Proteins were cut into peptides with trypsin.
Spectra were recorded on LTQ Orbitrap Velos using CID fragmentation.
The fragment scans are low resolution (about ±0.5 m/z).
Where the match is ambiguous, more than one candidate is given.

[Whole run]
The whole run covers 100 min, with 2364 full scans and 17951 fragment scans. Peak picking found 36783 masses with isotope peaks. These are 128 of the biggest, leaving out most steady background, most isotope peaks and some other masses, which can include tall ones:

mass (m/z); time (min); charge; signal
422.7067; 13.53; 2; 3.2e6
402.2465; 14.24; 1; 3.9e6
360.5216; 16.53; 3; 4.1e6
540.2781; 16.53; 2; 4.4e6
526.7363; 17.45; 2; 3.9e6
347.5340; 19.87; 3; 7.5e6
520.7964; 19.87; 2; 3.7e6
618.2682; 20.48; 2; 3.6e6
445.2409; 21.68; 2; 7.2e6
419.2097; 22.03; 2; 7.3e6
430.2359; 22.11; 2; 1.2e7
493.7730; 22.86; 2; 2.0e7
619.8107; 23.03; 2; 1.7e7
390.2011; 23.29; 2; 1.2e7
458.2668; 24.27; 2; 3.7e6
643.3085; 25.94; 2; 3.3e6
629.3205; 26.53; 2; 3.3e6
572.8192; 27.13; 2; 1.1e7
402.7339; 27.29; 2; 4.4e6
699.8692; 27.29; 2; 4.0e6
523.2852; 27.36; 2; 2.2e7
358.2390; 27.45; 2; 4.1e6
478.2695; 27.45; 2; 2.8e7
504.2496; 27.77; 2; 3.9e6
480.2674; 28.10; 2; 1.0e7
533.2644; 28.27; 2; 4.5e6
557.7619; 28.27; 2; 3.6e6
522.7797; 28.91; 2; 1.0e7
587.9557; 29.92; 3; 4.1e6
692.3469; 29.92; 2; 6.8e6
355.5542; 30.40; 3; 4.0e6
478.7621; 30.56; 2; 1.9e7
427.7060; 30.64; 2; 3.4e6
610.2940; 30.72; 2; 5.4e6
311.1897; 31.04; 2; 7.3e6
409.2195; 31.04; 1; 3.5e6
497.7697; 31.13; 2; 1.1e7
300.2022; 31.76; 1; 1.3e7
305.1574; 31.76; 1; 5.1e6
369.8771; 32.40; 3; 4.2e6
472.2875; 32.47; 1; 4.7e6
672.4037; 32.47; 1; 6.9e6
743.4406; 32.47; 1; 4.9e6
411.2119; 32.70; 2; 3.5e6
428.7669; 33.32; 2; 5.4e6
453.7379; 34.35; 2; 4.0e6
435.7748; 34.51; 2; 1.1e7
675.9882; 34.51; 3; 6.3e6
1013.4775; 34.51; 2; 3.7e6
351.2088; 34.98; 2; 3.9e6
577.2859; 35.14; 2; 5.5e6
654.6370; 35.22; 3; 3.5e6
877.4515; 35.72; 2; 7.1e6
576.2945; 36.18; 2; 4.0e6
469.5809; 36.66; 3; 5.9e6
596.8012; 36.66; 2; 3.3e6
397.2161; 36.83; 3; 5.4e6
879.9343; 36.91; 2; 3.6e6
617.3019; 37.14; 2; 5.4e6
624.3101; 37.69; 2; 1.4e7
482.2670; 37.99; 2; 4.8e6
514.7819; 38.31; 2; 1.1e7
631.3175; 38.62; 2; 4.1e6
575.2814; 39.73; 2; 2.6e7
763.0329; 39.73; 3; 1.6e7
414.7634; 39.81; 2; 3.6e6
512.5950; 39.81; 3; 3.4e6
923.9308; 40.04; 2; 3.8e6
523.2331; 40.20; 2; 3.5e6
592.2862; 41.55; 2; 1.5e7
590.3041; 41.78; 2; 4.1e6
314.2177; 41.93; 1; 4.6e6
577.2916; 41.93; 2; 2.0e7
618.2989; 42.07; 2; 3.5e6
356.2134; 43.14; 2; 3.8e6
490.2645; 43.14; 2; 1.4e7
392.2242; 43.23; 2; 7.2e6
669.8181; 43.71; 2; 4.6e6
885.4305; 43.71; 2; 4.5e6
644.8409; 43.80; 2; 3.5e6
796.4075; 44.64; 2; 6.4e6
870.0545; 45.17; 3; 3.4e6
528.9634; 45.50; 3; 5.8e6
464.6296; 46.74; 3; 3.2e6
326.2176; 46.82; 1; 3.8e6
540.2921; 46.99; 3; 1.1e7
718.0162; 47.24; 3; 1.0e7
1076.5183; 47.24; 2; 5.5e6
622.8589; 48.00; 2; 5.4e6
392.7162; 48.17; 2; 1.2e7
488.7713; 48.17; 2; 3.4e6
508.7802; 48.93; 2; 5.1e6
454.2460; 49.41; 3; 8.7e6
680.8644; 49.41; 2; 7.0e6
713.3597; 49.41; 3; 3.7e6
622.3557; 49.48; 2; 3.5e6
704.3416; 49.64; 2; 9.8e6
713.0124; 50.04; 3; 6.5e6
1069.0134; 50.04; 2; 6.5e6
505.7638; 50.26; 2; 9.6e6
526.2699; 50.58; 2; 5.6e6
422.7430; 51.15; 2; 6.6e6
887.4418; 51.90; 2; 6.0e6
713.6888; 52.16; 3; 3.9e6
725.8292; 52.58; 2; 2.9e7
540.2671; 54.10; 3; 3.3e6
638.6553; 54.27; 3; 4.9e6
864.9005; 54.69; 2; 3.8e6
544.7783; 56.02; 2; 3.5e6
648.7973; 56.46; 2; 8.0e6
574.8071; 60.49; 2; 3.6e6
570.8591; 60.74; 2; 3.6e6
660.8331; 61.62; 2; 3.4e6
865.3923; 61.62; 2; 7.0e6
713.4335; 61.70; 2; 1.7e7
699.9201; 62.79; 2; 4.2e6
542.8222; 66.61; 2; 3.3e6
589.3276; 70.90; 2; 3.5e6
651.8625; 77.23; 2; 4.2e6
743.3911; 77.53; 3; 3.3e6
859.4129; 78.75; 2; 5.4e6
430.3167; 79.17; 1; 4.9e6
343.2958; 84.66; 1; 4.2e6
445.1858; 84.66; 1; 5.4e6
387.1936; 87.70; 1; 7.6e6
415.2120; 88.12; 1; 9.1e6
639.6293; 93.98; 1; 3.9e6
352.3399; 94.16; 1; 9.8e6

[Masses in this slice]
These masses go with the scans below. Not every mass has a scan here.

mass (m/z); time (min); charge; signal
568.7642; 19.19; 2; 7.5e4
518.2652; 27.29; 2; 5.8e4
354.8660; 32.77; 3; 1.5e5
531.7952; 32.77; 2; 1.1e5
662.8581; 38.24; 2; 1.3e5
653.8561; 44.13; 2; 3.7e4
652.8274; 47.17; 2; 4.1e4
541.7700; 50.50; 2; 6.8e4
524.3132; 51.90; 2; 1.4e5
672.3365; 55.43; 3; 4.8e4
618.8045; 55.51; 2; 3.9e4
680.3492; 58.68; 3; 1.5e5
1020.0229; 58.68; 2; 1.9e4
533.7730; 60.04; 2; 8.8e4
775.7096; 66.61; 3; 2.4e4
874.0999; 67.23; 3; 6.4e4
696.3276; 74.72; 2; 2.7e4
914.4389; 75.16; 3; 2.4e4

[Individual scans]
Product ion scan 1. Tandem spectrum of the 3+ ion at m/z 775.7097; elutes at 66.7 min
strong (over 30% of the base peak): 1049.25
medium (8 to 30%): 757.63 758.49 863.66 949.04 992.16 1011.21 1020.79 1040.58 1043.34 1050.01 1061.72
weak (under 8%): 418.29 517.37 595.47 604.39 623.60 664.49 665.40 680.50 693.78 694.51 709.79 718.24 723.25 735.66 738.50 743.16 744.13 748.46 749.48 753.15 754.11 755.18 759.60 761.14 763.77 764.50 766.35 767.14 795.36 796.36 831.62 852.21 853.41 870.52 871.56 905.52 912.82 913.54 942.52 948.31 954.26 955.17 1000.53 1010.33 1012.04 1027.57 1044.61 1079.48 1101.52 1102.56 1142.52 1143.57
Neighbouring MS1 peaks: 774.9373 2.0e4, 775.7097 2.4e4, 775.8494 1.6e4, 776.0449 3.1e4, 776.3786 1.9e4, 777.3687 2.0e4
Fragment ions:
418.29: y4
517.37: y5
604.39: y11^2+
664.49: y6
665.40: y6 isotope
863.66: y15^2+
992.16: y18^2+
1011.21: b19^2+
1020.79: y19^2+
1049.25: y20^2+
1061.72: b20^2+
1079.48: y10
Top candidate: DIGGSAVYHAFQGDNEFVITGK (0.99)

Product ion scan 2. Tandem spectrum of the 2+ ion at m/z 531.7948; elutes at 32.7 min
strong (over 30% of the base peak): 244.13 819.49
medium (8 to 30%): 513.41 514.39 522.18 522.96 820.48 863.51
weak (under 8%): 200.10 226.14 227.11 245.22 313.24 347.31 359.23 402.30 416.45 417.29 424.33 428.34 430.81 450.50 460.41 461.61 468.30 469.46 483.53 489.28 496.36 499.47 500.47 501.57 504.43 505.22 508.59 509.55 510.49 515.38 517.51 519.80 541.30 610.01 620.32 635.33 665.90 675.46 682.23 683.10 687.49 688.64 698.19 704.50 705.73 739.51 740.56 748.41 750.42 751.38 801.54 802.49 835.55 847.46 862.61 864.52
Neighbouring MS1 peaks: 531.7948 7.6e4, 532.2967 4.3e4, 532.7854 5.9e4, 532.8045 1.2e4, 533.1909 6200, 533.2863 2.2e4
Fragment ions:
200.10: b2
226.14: y2-H2O
244.13: y2
428.34: b4
513.41: a5
522.18: y4
635.33: y5
704.50: b6
750.42: y6
751.38: y6 isotope
801.54: b7-H2O
819.49: b7
820.48: b7 isotope
863.51: y7
864.52: y7 isotope
Top candidate: AKIDLYDPK (0.99)

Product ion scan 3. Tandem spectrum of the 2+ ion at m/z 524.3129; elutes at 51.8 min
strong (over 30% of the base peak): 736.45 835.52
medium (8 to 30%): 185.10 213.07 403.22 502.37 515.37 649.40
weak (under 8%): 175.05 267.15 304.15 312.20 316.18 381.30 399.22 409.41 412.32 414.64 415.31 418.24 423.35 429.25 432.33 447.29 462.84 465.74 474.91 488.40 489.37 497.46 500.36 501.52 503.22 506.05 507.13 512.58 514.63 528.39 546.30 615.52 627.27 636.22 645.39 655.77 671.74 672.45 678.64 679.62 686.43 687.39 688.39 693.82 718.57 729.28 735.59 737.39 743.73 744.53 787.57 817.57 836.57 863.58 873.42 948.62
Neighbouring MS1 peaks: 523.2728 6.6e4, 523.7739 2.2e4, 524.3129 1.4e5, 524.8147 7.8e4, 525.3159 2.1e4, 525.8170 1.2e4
Fragment ions:
185.10: a2
213.07: b2
304.15: y2
312.20: b3
399.22: b4
403.22: y3
418.24: y7^2+
502.37: y4
503.22: y4 isotope
515.37: precursor-H2O^2+
546.30: b5
645.39: b6
649.40: y5
736.45: y6
737.39: y6 isotope
744.53: b7
817.57: y7-H2O
835.52: y7
836.57: y7 isotope
Top candidate: VIVSFVVER (0.99)

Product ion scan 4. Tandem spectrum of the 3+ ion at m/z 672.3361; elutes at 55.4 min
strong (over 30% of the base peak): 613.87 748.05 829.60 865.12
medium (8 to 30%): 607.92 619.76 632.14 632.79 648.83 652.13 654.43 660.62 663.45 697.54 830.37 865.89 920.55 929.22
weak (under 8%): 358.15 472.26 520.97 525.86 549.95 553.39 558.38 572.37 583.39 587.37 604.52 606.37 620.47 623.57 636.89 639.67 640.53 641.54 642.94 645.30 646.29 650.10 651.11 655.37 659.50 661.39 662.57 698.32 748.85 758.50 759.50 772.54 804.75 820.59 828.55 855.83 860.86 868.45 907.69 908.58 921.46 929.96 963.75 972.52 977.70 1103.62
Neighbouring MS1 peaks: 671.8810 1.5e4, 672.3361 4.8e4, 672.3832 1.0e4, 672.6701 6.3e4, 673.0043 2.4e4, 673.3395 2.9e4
Fragment ions:
358.15: b4
472.26: y4
525.86: y9^2+
583.39: y10^2+
587.37: y5
613.87: y16-H2O^3+
619.76: y16^3+
697.54: y12^2+
748.05: y13^2+
829.60: y14^2+
865.12: y15^2+
929.22: y16^2+
972.52: y17^2+
Top candidate: ASQAYTDLDGKYDDLLVK (0.99)

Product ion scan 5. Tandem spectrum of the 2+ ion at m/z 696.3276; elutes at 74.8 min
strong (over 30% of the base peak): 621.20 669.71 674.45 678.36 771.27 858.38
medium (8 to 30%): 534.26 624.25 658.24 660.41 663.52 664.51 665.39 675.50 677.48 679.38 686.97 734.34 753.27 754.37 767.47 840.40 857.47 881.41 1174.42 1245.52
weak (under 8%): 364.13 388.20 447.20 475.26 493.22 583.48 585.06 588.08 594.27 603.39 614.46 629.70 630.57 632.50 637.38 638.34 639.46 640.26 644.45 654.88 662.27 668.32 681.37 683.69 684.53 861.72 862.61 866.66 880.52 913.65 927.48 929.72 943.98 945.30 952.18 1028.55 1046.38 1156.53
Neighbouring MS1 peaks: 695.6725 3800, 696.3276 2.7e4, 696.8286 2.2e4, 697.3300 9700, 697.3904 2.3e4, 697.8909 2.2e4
Fragment ions:
364.13: b3
447.20: y4
493.22: b4-H2O
534.26: y5
621.20: y6
640.26: b5-H2O
658.24: b5
734.34: y7
753.27: b6-H2O
754.37: b6-H2O isotope
771.27: b6
840.40: b7-H2O
858.38: b7
881.41: y8
927.48: b8-H2O
945.30: b8
1046.38: b9
1156.53: b10-H2O
1174.42: b10
1245.52: b11
Top candidate: FESFFLSSTQAQ (0.99)

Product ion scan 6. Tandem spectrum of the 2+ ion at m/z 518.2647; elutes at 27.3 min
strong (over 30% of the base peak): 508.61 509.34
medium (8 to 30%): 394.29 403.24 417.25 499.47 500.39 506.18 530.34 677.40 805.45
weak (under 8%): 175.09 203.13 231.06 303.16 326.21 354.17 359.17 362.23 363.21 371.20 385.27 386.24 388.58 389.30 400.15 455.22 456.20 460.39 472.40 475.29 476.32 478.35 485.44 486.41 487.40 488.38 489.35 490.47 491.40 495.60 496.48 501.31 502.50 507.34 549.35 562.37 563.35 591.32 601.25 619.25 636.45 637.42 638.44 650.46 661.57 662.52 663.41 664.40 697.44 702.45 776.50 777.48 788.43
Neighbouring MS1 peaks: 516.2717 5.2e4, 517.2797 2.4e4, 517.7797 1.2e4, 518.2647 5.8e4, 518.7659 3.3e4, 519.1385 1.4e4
Fragment ions:
175.09: y1
203.13: a2
231.06: b2
303.16: y2
359.17: b3
403.24: y6^2+
417.25: y3
506.18: b4
507.34: b4 isotope
509.34: precursor-H2O^2+
530.34: y4
619.25: b5
677.40: y5
788.43: y6-NH3
805.45: y6
Top candidate: TEQFINQR (0.99)

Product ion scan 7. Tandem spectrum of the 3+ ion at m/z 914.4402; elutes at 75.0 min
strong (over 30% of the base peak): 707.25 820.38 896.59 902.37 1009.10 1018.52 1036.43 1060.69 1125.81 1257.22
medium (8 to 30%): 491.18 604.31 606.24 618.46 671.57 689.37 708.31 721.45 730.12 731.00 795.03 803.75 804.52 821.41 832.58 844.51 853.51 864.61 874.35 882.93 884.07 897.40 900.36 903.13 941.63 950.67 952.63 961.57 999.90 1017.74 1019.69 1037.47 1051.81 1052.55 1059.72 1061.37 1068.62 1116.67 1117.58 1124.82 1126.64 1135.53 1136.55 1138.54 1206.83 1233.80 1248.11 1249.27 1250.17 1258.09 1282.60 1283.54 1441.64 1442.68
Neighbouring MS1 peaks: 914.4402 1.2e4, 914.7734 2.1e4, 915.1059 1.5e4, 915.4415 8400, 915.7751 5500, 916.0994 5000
Fragment ions:
491.18: y4
606.24: y5
707.25: y6
708.31: y6 isotope
721.45: b14-H2O^2+
795.03: b15-H2O^2+
820.38: y7
821.41: y7 isotope
844.51: b16-H2O^2+
853.51: b16^2+
950.67: y18^2+
952.63: b18-H2O^2+
961.57: b18^2+
1009.10: b19-H2O^2+
1036.43: y9
1037.47: y9 isotope
1060.69: y20^2+
1068.62: b20^2+
1125.81: b21^2+
1135.53: y10
1136.55: y10 isotope
1206.83: y22^2+
1233.80: b23^2+
1257.22: y23^2+
1282.60: y11
1283.54: y11 isotope
1441.64: b14-H2O
1442.68: b14-H2O isotope
Top candidate: EVTYEGYGPHGVAVFVDTLTDNTTR (0.99)

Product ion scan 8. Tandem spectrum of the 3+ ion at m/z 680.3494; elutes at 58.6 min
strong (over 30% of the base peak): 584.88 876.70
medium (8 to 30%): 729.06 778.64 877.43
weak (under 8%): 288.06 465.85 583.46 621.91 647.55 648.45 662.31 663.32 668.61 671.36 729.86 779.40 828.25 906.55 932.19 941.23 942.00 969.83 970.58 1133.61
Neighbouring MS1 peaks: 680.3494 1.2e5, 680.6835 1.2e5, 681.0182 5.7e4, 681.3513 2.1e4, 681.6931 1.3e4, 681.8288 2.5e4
Fragment ions:
288.06: b3
584.88: y15^3+
647.55: y11^2+
729.06: y12^2+
778.64: y13^2+
828.25: y14^2+
876.70: y15^2+
932.19: y16-H2O^2+
941.23: y16^2+
969.83: y17^2+
Top candidate: TGEPVVYTFDDKLDVVNK (0.90)

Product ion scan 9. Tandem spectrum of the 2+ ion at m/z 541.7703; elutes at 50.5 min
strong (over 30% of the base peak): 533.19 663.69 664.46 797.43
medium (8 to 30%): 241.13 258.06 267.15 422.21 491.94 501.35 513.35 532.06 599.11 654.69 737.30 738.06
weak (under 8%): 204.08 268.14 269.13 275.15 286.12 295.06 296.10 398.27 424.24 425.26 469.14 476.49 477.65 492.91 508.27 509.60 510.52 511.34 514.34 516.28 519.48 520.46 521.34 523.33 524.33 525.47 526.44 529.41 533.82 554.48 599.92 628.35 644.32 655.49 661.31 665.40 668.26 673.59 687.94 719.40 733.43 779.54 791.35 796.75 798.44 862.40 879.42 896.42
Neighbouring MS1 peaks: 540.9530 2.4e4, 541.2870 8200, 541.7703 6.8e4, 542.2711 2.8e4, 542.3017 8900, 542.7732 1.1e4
Fragment ions:
204.08: y2
258.06: a2 or y3-NH3
275.15: y3
286.12: b2
422.21: y4
661.31: b5
668.26: y6
797.43: y7
798.44: y7 isotope
896.42: y8
Top candidate: WVEM[+15.9949]VFAGK (0.99)

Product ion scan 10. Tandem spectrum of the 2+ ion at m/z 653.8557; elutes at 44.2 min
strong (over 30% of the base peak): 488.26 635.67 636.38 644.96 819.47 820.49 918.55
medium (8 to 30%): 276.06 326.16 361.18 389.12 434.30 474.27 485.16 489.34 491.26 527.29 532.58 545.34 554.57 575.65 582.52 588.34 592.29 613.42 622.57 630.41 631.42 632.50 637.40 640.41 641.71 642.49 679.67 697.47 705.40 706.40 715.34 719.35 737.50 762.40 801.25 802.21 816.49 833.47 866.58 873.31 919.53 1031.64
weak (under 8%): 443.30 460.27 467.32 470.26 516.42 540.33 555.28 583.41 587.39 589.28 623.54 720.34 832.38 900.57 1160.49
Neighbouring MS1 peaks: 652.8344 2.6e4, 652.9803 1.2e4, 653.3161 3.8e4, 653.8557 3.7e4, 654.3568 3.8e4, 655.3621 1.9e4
Fragment ions:
276.06: b3
361.18: a4
389.12: b4
434.30: y4
460.27: a5
470.26: b5-H2O
474.27: y5-NH3
488.26: b5
489.34: b5 isotope
491.26: y5
516.42: y11^2+
527.29: b6-H2O
545.34: b6
592.29: y6
640.41: b7-H2O
644.96: precursor-H2O^2+
715.34: b8
762.40: y8
816.49: b9
819.47: y9
820.49: y9 isotope
873.31: b10
900.57: y10-H2O
918.55: y10
919.53: y10 isotope
1031.64: y11
1160.49: b13
Top candidate: SGMIVGLGTGSTVK (0.99)

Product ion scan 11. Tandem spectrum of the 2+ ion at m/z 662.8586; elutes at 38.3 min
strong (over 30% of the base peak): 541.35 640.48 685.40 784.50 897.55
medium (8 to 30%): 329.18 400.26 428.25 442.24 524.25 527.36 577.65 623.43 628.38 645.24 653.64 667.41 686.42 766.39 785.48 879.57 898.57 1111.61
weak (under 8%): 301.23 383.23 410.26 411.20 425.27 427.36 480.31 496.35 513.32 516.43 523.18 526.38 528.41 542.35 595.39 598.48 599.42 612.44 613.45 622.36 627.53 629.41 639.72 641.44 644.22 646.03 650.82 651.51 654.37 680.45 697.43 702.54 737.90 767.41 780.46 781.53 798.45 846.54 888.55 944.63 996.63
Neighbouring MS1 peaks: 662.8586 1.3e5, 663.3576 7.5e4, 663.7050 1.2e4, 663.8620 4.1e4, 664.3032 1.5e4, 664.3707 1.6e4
Fragment ions:
329.18: b3
400.26: a4
410.26: b4-H2O
411.20: b4-NH3
428.25: b4
513.32: a5
524.25: b5-NH3
527.36: y5
528.41: y5 isotope
541.35: b5
542.35: b5 isotope
612.44: a6
622.36: b6-H2O
623.43: b6-NH3
628.38: y6
629.41: y6 isotope
640.48: b6
641.44: b6 isotope
667.41: y7-H2O
680.45: b7-NH3
685.40: y7
686.42: y7 isotope
697.43: b7
766.39: y8-H2O
780.46: b8-H2O
784.50: y8
785.48: y8 isotope
798.45: b8
879.57: y9-H2O
897.55: y9
898.57: y9 isotope
996.63: y10
1111.61: y11
Top candidate: VNDVIVGTPEGPK (0.99)

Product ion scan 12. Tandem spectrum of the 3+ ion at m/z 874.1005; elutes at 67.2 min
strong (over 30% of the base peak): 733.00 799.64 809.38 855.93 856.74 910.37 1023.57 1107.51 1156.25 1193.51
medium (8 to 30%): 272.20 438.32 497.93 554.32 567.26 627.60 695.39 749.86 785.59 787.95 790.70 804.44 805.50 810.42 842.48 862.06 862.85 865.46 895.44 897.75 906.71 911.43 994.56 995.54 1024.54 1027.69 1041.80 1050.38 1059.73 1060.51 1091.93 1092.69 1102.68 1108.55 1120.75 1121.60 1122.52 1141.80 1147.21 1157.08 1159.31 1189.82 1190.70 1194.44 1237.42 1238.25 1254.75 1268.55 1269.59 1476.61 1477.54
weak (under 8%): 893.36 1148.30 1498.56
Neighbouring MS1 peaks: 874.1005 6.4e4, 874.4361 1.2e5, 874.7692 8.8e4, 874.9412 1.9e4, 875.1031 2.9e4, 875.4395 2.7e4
Fragment ions:
438.32: y4
567.26: y5
695.39: y6
749.86: b14^2+
799.64: b15^2+
809.38: y7
810.42: y7 isotope
855.93: b16^2+
893.36: y8-NH3
895.44: b9
906.71: b17^2+
910.37: y8
911.43: y8 isotope
994.56: b10
995.54: b10 isotope
1023.57: y9
1024.54: y9 isotope
1027.69: b19^2+
1107.51: b11
1108.55: b11 isotope
1120.75: b21^2+
1147.21: b22-H2O^2+
1156.25: b22^2+
1189.82: y22^2+
1254.75: b12
1498.56: b14
Top candidate: QNPPTSGNVVIFDEVITNQEGAYK (0.99)

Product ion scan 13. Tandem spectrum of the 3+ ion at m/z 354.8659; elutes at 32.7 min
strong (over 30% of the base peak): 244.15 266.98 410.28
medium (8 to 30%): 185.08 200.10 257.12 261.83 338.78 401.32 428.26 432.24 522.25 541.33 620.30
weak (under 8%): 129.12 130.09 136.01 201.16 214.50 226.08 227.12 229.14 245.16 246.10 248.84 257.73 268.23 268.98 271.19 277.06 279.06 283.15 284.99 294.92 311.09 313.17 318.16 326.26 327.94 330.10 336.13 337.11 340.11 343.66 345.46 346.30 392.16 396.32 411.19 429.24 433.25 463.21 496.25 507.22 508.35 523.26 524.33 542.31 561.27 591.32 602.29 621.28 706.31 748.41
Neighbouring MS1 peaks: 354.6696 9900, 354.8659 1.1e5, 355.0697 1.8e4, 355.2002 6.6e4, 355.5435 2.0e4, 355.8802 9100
Same neutral mass as scan 2, at another charge and at about the same time. Shared peaks include that scan's b2, b4, y2 and y4.
Fragment ions:
129.12: y1-H2O
136.01: imm(Y)
200.10: b2
244.15: y2
261.83: y4^2+
271.19: b5^2+
313.17: b3
401.32: b7-H2O^2+
410.28: b7^2+
428.26: b4
429.24: b4 isotope
432.24: y7^2+
496.25: y8^2+
522.25: y4
523.26: y4 isotope
541.33: b5
542.31: b5 isotope
Top candidate: AKIDLYDPK (0.99)

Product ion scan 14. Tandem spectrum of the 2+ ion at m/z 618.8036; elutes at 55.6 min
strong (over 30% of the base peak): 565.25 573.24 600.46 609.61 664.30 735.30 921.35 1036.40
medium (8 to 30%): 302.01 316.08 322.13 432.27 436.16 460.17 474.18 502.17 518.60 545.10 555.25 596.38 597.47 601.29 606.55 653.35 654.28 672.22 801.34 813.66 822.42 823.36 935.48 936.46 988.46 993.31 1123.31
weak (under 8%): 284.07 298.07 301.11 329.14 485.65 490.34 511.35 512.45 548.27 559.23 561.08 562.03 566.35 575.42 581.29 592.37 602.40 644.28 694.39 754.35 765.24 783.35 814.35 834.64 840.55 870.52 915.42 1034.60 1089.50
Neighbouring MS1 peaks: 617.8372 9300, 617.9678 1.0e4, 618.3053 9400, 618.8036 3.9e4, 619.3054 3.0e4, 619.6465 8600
Fragment ions:
298.07: b3-H2O
316.08: b3
322.13: y2
436.16: y3
474.18: a4
502.17: b4
518.60: y8^2+
548.27: y4-NH3
555.25: b5-H2O
565.25: y4
566.35: y4 isotope
573.24: b5
609.61: precursor-H2O^2+
644.28: a6
664.30: y5
672.22: b6
735.30: y6
783.35: b7-H2O
801.34: b7
915.42: b8
921.35: y7
1036.40: y8
1123.31: y9
Top candidate: LSDWAVENFR (0.99)

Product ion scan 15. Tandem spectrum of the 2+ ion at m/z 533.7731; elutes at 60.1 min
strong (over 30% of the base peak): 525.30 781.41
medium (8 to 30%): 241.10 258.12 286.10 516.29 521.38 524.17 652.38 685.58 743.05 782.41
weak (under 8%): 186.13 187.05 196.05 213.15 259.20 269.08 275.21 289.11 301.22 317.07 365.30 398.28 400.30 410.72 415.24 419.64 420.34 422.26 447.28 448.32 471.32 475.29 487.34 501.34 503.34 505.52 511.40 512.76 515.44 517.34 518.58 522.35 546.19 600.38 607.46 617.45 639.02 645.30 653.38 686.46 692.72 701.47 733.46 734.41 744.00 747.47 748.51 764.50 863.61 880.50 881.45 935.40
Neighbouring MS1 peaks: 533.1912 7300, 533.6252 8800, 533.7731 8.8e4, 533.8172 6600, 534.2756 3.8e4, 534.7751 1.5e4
Relative to scan 9, the neutral mass is about 15.99 Da lighter. The peaks in common include that scan's b2 and y4. Shifted by that mass: that scan's y6 to 652.38, y7 to 781.41, y8 to 880.50.
Fragment ions:
258.12: a2 or y3-NH3
286.10: b2
415.24: b3
422.26: y4
521.38: y5
522.35: y5 isotope
652.38: y6
653.38: y6 isotope
781.41: y7
782.41: y7 isotope
880.50: y8
881.45: y8 isotope
Top candidate: WVEMVFAGK (0.99)

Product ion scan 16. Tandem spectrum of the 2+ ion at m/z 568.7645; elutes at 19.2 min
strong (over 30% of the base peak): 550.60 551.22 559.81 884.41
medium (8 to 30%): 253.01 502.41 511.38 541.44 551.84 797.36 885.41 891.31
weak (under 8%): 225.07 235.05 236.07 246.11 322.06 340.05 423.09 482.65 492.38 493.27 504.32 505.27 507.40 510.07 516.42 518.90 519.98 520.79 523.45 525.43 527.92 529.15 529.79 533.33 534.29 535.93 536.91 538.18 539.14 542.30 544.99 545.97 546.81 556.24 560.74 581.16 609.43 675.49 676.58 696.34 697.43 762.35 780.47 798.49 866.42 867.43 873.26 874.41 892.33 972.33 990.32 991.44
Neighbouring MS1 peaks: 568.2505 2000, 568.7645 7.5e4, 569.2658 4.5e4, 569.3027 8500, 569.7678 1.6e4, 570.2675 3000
Fragment ions:
246.11: y2
253.01: b2
322.06: b3-H2O
340.05: b3
502.41: y9-H2O^2+
511.38: y9^2+
538.18: y4
539.14: y4 isotope
559.81: precursor-H2O^2+
696.34: y6
697.43: y6 isotope
797.36: y7
798.49: y7 isotope
866.42: y8-H2O
873.26: b8-H2O
874.41: b8-H2O isotope
884.41: y8
885.41: y8 isotope
891.31: b8
892.33: b8 isotope
972.33: b9-H2O
990.32: b9
991.44: b9 isotope
Top candidate: DHSTSAYEVK (0.99)

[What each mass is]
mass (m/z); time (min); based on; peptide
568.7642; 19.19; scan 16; DHSTSAYEVK
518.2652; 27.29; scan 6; TEQFINQR
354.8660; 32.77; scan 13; AKIDLYDPK
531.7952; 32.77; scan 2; AKIDLYDPK
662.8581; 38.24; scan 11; VNDVIVGTPEGPK
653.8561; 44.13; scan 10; SGMIVGLGTGSTVK
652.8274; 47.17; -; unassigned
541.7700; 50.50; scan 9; WVEM[+15.9949]VFAGK
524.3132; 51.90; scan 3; VIVSFVVER
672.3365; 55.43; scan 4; ASQAYTDLDGKYDDLLVK
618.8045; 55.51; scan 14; LSDWAVENFR
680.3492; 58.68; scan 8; TGEPVVYTFDDKLDVVNK
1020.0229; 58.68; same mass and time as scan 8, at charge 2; TGEPVVYTFDDKLDVVNK
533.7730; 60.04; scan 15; WVEMVFAGK
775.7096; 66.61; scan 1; DIGGSAVYHAFQGDNEFVITGK
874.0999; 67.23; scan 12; QNPPTSGNVVIFDEVITNQEGAYK
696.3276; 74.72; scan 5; FESFFLSSTQAQ
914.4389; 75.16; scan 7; EVTYEGYGPHGVAVFVDTLTDNTTR